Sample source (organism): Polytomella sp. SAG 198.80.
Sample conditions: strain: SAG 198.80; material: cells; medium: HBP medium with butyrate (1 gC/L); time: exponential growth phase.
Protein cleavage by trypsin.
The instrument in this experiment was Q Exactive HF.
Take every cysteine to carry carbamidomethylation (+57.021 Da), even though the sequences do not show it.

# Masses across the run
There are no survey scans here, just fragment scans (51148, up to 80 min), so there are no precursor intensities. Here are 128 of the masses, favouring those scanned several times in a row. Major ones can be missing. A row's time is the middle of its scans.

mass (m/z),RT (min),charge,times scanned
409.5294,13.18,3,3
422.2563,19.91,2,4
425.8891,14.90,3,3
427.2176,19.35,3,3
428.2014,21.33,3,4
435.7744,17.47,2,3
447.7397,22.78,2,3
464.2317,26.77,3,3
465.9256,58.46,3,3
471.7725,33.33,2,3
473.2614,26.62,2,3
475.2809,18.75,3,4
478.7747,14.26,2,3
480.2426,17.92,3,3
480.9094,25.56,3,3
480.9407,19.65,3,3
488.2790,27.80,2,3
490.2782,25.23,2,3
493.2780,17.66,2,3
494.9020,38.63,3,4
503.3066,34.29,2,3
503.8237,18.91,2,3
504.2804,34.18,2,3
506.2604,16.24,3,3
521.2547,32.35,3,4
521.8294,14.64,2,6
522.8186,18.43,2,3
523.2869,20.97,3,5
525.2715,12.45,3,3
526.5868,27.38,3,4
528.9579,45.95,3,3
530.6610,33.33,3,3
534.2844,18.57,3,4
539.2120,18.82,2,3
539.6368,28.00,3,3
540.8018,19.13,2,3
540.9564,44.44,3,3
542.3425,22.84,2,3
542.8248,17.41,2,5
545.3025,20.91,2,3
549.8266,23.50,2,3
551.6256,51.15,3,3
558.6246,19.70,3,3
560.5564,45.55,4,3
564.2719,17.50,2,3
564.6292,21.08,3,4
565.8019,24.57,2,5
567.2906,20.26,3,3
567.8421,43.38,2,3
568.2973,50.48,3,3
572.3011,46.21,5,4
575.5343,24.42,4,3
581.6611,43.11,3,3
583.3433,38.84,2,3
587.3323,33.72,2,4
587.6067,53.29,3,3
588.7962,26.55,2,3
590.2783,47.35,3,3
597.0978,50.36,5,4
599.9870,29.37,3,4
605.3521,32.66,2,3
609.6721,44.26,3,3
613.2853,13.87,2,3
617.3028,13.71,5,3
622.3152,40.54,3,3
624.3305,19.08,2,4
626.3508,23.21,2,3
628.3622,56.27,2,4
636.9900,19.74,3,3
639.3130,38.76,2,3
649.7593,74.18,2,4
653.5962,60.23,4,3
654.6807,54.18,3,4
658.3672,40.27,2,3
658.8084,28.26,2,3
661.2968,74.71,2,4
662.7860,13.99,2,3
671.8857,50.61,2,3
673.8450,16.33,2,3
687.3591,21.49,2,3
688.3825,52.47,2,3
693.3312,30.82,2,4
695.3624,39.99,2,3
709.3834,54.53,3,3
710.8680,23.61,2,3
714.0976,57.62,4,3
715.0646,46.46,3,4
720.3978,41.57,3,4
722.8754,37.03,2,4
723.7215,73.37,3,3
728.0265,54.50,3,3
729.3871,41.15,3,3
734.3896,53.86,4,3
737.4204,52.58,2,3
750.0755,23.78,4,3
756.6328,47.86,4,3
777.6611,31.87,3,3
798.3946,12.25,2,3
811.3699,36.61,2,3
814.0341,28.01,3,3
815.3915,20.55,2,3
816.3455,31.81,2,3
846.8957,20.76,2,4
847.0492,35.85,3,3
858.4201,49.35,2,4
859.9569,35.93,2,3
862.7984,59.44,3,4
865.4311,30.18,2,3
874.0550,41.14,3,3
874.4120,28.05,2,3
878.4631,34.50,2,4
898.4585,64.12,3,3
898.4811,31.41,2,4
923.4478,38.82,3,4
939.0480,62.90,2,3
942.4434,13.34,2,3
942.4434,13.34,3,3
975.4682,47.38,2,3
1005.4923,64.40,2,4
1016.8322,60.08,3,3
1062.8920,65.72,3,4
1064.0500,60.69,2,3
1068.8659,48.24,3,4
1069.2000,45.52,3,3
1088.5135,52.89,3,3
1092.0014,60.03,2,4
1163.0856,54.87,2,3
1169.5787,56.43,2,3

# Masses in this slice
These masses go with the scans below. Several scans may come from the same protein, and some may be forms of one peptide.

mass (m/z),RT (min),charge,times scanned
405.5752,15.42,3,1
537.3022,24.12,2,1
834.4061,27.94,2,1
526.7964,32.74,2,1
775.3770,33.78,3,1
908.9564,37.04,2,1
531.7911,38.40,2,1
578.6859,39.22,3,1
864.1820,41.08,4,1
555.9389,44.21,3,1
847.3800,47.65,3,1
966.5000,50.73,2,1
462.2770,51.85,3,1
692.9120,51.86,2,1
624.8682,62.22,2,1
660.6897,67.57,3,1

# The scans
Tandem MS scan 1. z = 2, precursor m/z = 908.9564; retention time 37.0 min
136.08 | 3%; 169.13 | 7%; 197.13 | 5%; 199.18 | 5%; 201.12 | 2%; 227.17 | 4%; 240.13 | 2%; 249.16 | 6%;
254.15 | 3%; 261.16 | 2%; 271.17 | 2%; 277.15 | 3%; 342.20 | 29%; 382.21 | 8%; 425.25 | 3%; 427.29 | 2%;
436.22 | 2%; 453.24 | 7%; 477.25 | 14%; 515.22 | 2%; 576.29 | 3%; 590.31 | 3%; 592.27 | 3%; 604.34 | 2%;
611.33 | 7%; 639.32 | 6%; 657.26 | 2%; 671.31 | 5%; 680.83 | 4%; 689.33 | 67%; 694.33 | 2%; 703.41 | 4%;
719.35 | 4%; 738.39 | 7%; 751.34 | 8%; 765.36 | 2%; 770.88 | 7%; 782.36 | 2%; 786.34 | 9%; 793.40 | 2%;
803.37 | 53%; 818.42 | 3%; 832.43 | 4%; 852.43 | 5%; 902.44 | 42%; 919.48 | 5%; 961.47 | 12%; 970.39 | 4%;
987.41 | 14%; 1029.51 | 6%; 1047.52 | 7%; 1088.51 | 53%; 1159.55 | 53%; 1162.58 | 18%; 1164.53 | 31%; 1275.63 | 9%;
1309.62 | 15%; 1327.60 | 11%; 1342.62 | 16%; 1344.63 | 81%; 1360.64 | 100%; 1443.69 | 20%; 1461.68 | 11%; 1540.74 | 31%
Best match: YIPVGQAWVNPDCGLK [99%]
What each peak is: y12 (1344.63), y6 (689.33), y9 (1088.51), y7 (803.37), y10 (1159.55), y8 (902.44), y14 (1540.74), y13 (1443.69), y4 (477.25), y12-NH3 (1327.60), y7-NH3 (786.34), int(PVGQ) (382.21), int(PV-CO) (169.13), y14^2 (770.88), int(PVGQA) (453.24), int(PVGQAW) (639.32), a2 (249.16), y6-H2O (671.31), int(PV) (197.13), y5 (592.27), b2 (277.15), int(PVG) (254.15), y15-H2O^2 (818.42), imm. Y (136.08)
Likely interfering peptide: LIDIPVSNCLNSDINK [z=2] - b2 (227.17), y2 (261.16), b3 (342.20), y5 (576.29), y10 (1164.53), y12 (1360.64)

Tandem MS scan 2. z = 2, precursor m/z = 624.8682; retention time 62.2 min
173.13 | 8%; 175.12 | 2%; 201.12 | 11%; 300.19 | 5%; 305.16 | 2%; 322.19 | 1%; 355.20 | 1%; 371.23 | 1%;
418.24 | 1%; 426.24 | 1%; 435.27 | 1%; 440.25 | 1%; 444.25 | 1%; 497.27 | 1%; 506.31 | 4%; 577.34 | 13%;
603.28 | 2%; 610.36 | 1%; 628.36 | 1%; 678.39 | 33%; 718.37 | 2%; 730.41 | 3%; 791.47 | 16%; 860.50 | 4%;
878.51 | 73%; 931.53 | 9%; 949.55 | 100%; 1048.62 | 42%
Best match: SLVASLTAALFR [99%]
What each peak is: y9 (949.55), y8 (878.51), y10 (1048.62), y6 (678.39), y7 (791.47), y5 (577.34), b2 (201.12), y9-H2O (931.53), a2 (173.13), b3 (300.19), y8-H2O (860.50), y4 (506.31), y1 (175.12), y2-NH3 (305.16), y3 (435.27), y2 (322.19), b4 (371.23), b5-H2O (440.25), y3-NH3 (418.24)

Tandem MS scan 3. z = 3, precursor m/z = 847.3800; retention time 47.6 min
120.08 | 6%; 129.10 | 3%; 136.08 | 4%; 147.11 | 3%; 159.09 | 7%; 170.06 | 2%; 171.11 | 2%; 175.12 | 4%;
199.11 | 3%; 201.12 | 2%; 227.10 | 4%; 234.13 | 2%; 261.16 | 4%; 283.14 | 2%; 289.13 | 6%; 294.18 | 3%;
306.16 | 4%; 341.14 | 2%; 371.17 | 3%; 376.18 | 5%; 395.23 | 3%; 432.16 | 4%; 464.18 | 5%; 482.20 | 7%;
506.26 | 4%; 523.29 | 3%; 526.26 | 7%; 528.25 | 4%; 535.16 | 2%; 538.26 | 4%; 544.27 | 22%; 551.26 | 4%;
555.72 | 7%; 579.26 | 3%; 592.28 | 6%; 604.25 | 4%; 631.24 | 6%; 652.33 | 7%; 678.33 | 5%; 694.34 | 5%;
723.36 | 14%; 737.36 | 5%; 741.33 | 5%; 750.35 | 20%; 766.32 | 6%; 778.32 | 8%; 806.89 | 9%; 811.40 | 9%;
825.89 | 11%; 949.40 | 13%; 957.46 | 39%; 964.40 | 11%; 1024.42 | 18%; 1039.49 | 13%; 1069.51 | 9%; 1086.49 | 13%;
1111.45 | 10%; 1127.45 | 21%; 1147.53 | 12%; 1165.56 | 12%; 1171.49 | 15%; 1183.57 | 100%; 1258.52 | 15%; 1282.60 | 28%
Best match: WFDTNYHYMVPEFSAEQTFK [99%]
What each peak is: y10 (1183.57), y8 (957.46), b8 (1127.45), y6 (723.36), y9 (1086.49), y10-H2O (1165.56), b7 (964.40), b8-NH3^2 (555.72), y5 (652.33), imm. W (159.09), y10^2 (592.28), imm. F (120.08), imm. Y (136.08), int(PE) (227.10), y4-NH3 (506.26), a2 (306.16), int(PE-CO) (199.11), y2 (294.18), y4 (523.29), y1-H2O (129.10), y3 (395.23), y1 (147.11)

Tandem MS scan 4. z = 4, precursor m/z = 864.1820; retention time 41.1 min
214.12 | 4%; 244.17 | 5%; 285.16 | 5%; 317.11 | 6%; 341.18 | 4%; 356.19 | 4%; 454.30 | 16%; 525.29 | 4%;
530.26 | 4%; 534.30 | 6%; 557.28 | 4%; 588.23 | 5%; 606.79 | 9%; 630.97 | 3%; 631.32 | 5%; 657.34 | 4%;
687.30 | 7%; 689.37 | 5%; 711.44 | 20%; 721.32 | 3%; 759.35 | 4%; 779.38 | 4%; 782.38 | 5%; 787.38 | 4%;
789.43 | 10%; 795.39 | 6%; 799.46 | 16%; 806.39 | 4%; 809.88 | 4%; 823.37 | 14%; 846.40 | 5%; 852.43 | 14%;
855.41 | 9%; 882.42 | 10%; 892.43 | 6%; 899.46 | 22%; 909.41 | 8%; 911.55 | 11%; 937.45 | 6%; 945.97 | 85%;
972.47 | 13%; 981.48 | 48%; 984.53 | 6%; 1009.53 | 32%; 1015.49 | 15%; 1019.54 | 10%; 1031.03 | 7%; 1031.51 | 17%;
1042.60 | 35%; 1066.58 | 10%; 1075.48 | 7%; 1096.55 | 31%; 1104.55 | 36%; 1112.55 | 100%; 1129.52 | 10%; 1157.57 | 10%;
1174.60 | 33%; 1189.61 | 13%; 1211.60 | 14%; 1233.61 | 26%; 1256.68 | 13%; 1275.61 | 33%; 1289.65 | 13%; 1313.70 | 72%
Best match: AAAAAAN[Deamidated]GSSSSLSVFVAPSCSLLHSPHSLEAEVK [70%] or AAAAAANGSSSSLSVFVAPSCSLLHSPHSLEAEVK via the M+1 peak [20%]
The extra dalton could be deamidation or an isotope peak.
What each peak is under the best match: y17^2 (945.97), y18^2 (981.48), y20^2 (1104.55), y9 (1009.53), y10 (1096.55), y11 (1233.61), y18-H2O^2 (972.47), b14-H2O (1129.52), y19^2 (1031.03), y17-NH3^2 (937.45), b4 (285.16), b5 (356.19), y5-H2O (557.28), b3 (214.12), y17^3 (630.97)

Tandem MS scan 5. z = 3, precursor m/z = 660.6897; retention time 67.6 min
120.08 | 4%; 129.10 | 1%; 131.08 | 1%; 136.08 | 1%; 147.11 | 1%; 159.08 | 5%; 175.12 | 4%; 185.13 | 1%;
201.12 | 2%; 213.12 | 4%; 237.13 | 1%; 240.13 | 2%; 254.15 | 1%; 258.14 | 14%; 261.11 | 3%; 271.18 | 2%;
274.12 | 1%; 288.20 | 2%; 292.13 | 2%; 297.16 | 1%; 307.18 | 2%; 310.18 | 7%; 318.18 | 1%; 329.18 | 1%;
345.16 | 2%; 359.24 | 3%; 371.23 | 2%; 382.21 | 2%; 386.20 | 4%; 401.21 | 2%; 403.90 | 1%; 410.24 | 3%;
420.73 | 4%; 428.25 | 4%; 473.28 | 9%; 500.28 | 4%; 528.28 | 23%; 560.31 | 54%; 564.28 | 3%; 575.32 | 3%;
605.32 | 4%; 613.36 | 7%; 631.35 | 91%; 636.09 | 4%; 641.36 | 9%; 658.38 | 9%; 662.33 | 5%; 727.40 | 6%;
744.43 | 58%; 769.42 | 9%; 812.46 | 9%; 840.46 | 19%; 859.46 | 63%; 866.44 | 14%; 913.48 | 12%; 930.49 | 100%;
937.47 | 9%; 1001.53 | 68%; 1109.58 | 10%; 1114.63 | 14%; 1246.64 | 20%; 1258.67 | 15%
Best match: SAVLGFFGSLAADLASNALR [99%]
What each peak is: y9 (930.49), y6 (631.35), y10 (1001.53), y8 (859.46), y7 (744.43), y5 (560.31), y13 (1258.67), y11 (1114.63), b9 (866.44), b3 (258.14), y9-NH3 (913.48), y4 (473.28), y7-NH3 (727.40), b2 (159.08), y1 (175.12), imm. F (120.08), int(LASN) (386.20), b5 (428.25), b6 (575.32), b5-H2O (410.24), y3 (359.24), int(SL) (201.12), y2 (288.20), y2-NH3 (271.18), b4 (371.23), int(FGS) (292.13), b3-H2O (240.13), int(FGS-H2O) (274.12), a2 (131.08), int(GSLA) (329.18), int(LA) (185.13), int(LGF) (318.18)

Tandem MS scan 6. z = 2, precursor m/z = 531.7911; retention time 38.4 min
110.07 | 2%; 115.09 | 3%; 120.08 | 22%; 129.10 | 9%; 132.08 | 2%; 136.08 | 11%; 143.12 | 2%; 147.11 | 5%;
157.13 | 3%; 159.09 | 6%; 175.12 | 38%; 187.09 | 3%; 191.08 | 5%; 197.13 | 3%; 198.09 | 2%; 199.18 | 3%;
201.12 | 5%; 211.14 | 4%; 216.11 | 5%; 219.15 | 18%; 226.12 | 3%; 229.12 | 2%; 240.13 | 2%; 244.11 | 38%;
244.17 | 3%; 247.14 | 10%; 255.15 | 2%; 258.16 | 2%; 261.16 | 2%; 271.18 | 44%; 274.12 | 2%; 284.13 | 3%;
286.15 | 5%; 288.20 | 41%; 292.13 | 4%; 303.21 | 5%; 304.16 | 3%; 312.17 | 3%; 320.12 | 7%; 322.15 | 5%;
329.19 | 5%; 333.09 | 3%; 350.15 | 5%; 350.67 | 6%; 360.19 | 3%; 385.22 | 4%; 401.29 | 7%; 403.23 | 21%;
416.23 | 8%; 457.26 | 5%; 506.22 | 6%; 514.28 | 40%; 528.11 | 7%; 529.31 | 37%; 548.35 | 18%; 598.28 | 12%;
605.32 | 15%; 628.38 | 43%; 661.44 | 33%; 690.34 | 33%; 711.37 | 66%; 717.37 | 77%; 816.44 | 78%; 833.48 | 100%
Best match: FVVWGADIR [60%] or another sequence or form [40%]
What each peak is: y7 (816.44), y6 (717.37), y2-NH3 (271.18), y2 (288.20), b4-H2O (514.28), y1 (175.12), int(WG) (244.11), imm. F (120.08), y3 (403.23), a2 (219.15), b2 (247.14), y6-NH3^2 (350.67), imm. W (159.09), int(DI-CO) (201.12), int(WG-CO) (216.11), y3-H2O (385.22), int(DI) (229.12)

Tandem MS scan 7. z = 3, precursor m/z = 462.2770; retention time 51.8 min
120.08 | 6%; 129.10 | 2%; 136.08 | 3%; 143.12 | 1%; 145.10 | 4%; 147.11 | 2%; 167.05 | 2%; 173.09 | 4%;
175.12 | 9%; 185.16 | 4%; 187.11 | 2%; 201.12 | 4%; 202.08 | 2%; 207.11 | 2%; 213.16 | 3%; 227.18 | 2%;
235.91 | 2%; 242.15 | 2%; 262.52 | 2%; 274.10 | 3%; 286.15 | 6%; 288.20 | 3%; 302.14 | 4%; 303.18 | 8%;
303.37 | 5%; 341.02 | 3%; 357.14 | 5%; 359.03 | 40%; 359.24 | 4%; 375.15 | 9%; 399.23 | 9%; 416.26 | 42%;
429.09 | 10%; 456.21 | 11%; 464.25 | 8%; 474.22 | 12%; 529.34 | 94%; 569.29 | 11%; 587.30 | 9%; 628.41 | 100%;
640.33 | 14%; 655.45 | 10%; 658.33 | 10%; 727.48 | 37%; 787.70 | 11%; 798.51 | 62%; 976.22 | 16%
Best match: SASDILAVVLLQR [75%] or another sequence or form [25%]
What each peak is: y5 (628.41), y4 (529.34), y7 (798.51), y3 (416.26), y6 (727.48), b7-H2O (640.33), b5 (474.22), b5-H2O (456.21), b6-H2O (569.29), b7 (658.33), y3-NH3 (399.23), y1 (175.12), b6 (587.30), y2 (303.18), y2-NH3 (286.15), int(VL-CO) (185.16), int(VL) (213.16), int(ASD) (274.10), int(IL) (227.18)

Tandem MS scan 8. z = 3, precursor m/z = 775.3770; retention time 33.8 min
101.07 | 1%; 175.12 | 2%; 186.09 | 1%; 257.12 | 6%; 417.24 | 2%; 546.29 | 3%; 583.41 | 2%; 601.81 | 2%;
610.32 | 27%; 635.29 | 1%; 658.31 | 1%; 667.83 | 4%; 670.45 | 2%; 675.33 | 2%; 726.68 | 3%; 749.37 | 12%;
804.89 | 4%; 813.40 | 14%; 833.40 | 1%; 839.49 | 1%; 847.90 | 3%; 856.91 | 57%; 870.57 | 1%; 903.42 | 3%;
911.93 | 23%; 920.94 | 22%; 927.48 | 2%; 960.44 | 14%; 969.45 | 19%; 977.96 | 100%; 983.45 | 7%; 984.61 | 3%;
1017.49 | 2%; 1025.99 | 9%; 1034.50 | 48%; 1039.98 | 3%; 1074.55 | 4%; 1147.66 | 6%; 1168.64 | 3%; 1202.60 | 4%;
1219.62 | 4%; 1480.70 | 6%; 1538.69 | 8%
Best match: AGQINQSQYDQFLREEIER [99%]
What each peak is: y15^2 (977.96), y13^2 (856.91), y16^2 (1034.50), y9^2 (610.32), y14-H2O^2 (911.93), y14^2 (920.94), y15-NH3^2 (969.45), y12^2 (813.40), y11^2 (749.37), y16-NH3^2 (1025.99), y11-NH3 (1480.70), b3 (257.12), y10^2 (667.83), y12-NH3^2 (804.89), y8-NH3 (1074.55), y13-H2O^2 (847.90), y4 (546.29), y5 (675.33), y7-NH3 (927.48), y9-NH3^2 (601.81), y1 (175.12), y3 (417.24), a2 (101.07), int(GQ) (186.09)

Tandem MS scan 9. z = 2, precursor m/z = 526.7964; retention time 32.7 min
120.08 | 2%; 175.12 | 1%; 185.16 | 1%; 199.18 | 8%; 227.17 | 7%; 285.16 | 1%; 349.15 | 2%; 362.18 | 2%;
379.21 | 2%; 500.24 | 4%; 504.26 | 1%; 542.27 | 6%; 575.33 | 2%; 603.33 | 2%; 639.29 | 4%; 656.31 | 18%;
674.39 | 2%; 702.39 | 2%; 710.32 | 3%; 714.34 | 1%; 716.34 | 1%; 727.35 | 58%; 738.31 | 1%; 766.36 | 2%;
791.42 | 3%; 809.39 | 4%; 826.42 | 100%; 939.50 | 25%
Best match: ILVANYFGR [99%]
What each peak is: y7 (826.42), y6 (727.35), y8 (939.50), y5 (656.31), a2 (199.18), b2 (227.17), y4 (542.27), y5-NH3 (639.29), y7-NH3 (809.39), y6-NH3 (710.32), y3-NH3 (362.18), y3 (379.21), imm. F (120.08), int(ANY) (349.15), int(VAN) (285.16), y1 (175.12)

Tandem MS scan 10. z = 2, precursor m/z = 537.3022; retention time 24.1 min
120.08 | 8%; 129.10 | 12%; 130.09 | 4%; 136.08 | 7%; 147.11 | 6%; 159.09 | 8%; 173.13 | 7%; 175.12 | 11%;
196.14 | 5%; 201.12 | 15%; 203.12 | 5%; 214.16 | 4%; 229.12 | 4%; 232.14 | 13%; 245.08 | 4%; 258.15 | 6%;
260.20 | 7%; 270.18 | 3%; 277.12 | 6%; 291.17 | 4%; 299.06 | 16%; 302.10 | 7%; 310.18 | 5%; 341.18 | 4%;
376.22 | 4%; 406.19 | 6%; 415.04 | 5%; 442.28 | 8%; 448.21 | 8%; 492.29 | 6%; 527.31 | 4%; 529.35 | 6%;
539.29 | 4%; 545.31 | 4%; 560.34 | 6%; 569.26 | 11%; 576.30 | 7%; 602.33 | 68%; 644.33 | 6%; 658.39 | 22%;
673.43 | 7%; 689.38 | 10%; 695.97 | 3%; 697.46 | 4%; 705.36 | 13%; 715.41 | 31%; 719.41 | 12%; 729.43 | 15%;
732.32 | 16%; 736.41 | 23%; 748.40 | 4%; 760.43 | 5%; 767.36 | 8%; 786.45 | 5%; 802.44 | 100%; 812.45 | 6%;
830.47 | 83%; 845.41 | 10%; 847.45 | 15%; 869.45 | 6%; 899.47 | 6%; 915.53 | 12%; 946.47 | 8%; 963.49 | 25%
Best match: SAISLGVVN[Deamidated]GR [95%]
What each peak is: y8 (802.44), y6 (602.33), y7 (715.41), y2 (232.14), y9 (915.53), y1 (175.12), int(SLG) (258.15), b4-H2O (341.18), y5 (545.31), int(LGV) (270.18)

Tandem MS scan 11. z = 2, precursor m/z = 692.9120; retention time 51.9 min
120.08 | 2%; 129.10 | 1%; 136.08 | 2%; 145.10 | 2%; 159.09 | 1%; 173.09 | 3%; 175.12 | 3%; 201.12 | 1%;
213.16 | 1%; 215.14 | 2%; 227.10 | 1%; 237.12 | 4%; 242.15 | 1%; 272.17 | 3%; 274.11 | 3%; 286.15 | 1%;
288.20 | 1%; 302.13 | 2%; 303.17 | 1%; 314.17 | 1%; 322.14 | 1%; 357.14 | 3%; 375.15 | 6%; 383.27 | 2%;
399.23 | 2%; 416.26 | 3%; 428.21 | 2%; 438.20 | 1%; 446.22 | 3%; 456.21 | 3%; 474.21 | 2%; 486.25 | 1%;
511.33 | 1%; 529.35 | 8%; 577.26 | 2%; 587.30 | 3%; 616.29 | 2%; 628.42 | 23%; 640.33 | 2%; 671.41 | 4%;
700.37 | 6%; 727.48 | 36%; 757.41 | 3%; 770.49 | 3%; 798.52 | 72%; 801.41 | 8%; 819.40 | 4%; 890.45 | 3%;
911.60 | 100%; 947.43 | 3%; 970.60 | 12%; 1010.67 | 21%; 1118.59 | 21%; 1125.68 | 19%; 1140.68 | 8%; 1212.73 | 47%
Best match: SASDILAVVLLQR [75%] or another sequence or form [25%]
What each peak is: y8 (911.60), y7 (798.52), y6 (727.48), y5 (628.42), y4 (529.35), y3 (416.26), y1 (175.12), b5-H2O (456.21), b6 (587.30), b8 (757.41), a5 (446.22), int(LAVV) (383.27), y3-NH3 (399.23), b5 (474.21), b7-H2O (640.33), int(LQ) (242.15), y2 (303.17), int(VL) (213.16), y2-NH3 (286.15)

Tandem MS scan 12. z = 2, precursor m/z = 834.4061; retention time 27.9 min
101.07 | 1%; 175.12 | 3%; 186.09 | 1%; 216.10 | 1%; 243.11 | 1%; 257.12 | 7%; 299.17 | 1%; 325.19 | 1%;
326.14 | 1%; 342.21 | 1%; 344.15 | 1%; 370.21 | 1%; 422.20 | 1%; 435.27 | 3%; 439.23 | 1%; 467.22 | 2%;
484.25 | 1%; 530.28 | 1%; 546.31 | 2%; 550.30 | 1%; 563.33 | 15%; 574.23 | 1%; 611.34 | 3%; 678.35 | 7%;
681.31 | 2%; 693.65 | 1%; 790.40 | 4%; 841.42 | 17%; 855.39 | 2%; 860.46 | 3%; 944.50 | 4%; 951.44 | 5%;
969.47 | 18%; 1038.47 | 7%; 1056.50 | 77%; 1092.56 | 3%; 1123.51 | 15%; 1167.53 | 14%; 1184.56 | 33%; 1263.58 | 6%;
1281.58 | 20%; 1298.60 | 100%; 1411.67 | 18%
Best match: AGQINQSQYDQFLR [99%]
What each peak is: y10 (1298.60), y8 (1056.50), y9 (1184.56), y10-NH3 (1281.58), y7 (969.47), y6 (841.42), y4 (563.33), y9-NH3 (1167.53), b3 (257.12), y5 (678.35), y1 (175.12), y3 (435.27), y4-NH3 (546.31), b5-NH3 (467.22), int(GQ) (186.09), a4 (342.21), a2 (101.07), b5 (484.25), b4 (370.21), int(NQ) (243.11), int(GQI) (299.17), int(QS) (216.10)

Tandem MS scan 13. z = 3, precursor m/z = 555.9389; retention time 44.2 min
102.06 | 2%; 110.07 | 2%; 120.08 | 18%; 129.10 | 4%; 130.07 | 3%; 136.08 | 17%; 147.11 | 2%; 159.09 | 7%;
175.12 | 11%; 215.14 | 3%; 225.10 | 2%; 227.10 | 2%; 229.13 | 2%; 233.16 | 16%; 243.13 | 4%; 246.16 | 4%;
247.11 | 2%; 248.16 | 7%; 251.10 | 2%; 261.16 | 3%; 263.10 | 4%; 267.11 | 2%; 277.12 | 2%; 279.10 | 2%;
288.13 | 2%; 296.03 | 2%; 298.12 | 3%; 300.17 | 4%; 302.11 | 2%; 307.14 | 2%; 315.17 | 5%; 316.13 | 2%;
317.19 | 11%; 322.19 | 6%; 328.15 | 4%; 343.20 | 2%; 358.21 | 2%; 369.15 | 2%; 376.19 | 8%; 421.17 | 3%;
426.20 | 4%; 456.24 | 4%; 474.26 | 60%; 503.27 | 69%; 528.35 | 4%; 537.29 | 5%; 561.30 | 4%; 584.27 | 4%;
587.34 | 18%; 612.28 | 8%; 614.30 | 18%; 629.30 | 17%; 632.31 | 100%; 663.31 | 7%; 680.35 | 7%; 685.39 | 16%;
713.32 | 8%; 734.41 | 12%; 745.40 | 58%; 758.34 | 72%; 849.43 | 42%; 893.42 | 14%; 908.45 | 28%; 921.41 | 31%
Best match: KADWQEYLEWAAR [99%]
What each peak is: y5 (632.31), b6 (758.34), y4 (503.27), y6 (745.40), b7 (921.41), y7 (908.45), y5-H2O (614.30), imm. Y (136.08), b5 (629.30), y3 (317.19), y1 (175.12), b5-NH3 (612.28), imm. W (159.09), b3 (315.17), y3-NH3 (300.17), int(LE) (243.13), y2 (246.16), int(QEY) (421.17), int(EW-H2O) (298.12), int(LE-CO) (215.14), int(DW) (302.11), y2-NH3 (229.13), int(EW) (316.13), imm. E (102.06), int(EW-CO) (288.13)

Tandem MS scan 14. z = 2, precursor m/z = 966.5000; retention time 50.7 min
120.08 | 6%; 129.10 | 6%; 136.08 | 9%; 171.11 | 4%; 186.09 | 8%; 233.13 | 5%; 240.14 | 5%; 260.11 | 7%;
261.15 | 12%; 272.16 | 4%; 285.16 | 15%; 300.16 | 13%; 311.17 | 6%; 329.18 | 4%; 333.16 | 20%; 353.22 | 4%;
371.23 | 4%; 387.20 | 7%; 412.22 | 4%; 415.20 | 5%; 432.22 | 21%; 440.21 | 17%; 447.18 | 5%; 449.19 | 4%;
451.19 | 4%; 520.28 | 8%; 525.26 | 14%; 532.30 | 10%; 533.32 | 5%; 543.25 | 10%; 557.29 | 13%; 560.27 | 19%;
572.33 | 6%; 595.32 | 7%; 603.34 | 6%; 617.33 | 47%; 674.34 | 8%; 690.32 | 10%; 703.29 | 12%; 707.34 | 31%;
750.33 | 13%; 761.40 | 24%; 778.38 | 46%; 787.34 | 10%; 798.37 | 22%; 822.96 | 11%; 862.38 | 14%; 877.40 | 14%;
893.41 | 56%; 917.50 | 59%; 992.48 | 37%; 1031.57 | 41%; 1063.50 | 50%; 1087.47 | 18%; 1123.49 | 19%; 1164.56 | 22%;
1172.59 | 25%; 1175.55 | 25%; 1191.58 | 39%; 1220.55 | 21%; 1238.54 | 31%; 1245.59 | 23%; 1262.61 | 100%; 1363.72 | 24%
Best match: LGEVSAIAQAVDAFQNGNK [99%]
What each peak is: y12 (1262.61), y8 (893.41), y10 (1063.50), y7 (778.38), y11 (1191.58), y9 (992.48), y6 (707.34), y12-NH3 (1245.59), y4 (432.22), y5 (560.27), b6 (557.29), b3 (300.16), y5-NH3 (543.25), y6-NH3 (690.32), imm. F (120.08), y1-H2O (129.10), y4-NH3 (415.20), a3 (272.16), b2 (171.11)

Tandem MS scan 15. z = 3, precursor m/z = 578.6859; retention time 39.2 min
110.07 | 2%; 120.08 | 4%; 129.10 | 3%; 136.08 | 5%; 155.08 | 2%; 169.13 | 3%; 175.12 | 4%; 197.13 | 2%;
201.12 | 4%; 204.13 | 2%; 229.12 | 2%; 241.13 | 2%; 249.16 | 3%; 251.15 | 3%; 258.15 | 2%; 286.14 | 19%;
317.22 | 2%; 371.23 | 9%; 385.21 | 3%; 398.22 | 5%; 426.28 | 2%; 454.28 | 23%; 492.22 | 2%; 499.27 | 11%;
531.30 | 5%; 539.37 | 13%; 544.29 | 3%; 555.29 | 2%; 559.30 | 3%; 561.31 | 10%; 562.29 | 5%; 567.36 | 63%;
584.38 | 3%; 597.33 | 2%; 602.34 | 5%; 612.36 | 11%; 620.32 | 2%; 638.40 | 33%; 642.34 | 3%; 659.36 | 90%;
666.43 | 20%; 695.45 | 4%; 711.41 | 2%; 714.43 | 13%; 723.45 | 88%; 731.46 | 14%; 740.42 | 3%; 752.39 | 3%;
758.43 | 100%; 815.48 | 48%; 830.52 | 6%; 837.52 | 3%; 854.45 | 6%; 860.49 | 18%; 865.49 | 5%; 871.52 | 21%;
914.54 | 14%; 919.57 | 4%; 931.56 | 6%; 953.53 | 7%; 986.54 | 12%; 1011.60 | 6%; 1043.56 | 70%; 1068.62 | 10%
Best match: TRPVLVGPVTFLHIGK [99%]
What each peak is: b7 (723.45), b5 (567.36), y7 (815.48), b4 (454.28), b6 (666.43), y8 (914.54), a5 (539.37), y6 (714.43), int(TFLH) (499.27), y10 (1068.62), y9 (1011.60), int(FLH) (398.22), a7 (695.45), imm. F (120.08), b9 (919.57), y1-H2O (129.10), y3 (317.22), imm. H (110.07), b2 (258.15), a4 (426.28), b2-NH3 (241.13), y2 (204.13)
Likely interfering peptide: IGDIVGAGWIR [z=2] - y1 (175.12), b3 (286.14), y4 (531.30), y5 (602.34), y6 (659.36), y7 (758.43), y8 (871.52), y9 (986.54), y10 (1043.56)

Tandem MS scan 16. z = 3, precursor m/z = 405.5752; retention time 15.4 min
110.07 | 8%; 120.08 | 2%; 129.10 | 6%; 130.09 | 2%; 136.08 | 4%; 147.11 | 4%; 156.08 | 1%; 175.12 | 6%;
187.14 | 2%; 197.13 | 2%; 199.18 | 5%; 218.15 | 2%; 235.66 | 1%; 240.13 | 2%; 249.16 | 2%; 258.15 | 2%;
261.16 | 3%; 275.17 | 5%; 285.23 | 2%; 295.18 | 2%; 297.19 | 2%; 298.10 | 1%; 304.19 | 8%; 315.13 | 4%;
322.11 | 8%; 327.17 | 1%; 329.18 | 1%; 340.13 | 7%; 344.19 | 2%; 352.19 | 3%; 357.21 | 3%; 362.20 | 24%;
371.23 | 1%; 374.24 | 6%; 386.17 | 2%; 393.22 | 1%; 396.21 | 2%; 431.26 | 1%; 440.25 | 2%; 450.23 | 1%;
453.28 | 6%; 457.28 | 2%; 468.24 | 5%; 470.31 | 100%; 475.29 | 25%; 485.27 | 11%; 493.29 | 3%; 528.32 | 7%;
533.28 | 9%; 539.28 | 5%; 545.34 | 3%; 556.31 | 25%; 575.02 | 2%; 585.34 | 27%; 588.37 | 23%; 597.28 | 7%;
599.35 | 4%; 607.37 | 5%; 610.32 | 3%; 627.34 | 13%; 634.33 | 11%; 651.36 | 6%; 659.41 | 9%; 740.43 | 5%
Best match: KIDQAALLSGAK [99%]
What each peak is: y5 (475.29), b5 (556.31), y4 (362.20), y6 (588.37), b6 (627.34), b4 (485.27), y7 (659.41), a5 (528.32), y1-H2O (129.10), b4-NH3 (468.24), b5-NH3 (539.28), b7 (740.43), y3 (275.17), a6 (599.35), int(DQA) (315.13), y1 (147.11), b6-NH3 (610.32), b3 (357.21), int(DQAA) (386.17), y2 (218.15), y1-NH3 (130.09), y4-H2O (344.19), y3-NH3 (258.15), int(LSGA) (329.18), int(LLSG) (371.23)

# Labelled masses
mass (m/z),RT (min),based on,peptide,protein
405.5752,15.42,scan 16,KIDQAALLSGAK,5-methyltetrahydropteroyltriglutamate--homocysteine S-methyltransferase (A0A7S0UVU7)
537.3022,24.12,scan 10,SAISLGVVN[Deamidated]GR,5-methyltetrahydropteroyltriglutamate--homocysteine S-methyltransferase (A0A7S0UVU7)
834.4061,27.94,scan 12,AGQINQSQYDQFLR,5-methyltetrahydropteroyltriglutamate--homocysteine S-methyltransferase (A0A7S0UVU7)
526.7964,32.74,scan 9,ILVANYFGR,5-methyltetrahydropteroyltriglutamate--homocysteine S-methyltransferase (A0A7S0UVU7)
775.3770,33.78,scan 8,AGQINQSQYDQFLREEIER,5-methyltetrahydropteroyltriglutamate--homocysteine S-methyltransferase (A0A7S0UVU7)
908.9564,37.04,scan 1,YIPVGQAWVNPDCGLK,5-methyltetrahydropteroyltriglutamate--homocysteine S-methyltransferase (A0A7S0UVU7)
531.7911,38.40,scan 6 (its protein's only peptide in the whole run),FVVWGADIR (uncertain),"UAS domain-containing protein (A0A7S0USV2), if the peptide is right (rests on one peptide)"
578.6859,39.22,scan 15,TRPVLVGPVTFLHIGK,5-methyltetrahydropteroyltriglutamate--homocysteine S-methyltransferase (A0A7S0UVU7)
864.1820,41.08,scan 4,AAAAAAN[Deamidated]GSSSSLSVFVAPSCSLLHSPHSLEAEVK (uncertain),5-methyltetrahydropteroyltriglutamate--homocysteine S-methyltransferase (A0A7S0UVU7)
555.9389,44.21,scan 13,KADWQEYLEWAAR,5-methyltetrahydropteroyltriglutamate--homocysteine S-methyltransferase (A0A7S0UVU7)
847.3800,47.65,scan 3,WFDTNYHYMVPEFSAEQTFK,5-methyltetrahydropteroyltriglutamate--homocysteine S-methyltransferase (A0A7S0UVU7)
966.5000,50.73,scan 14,LGEVSAIAQAVDAFQNGNK,5-methyltetrahydropteroyltriglutamate--homocysteine S-methyltransferase (A0A7S0UVU7)
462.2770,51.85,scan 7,SASDILAVVLLQR (uncertain),-
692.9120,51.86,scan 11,SASDILAVVLLQR (uncertain),-
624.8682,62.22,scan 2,SLVASLTAALFR,Mitochondrial carrier protein (A0A7S0USL9)
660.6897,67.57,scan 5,SAVLGFFGSLAADLASNALR,Mitochondrial carrier protein (A0A7S0USL9)

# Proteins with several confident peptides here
- Scans 1, 3, 4, 8, 9, 10, 12, 13, 14, 15 and 16: 11 peptides of 5-methyltetrahydropteroyltriglutamate--homocysteine S-methyltransferase (PPAR00522_LOCUS6265, A0A7S0UVU7, Polytomella parva). These scans cover residues 31-42, 124-143, 165-180, 249-257, 297-307, 327-361, 377-395, 483-501, 645-657 and 750-765 of its 828 residues.
- Scans 2 and 5: 2 peptides of Mitochondrial carrier protein (PPAR00522_LOCUS7139, A0A7S0USL9, Polytomella parva). These scans cover residues 111-122 and 202-221 of its 287 residues.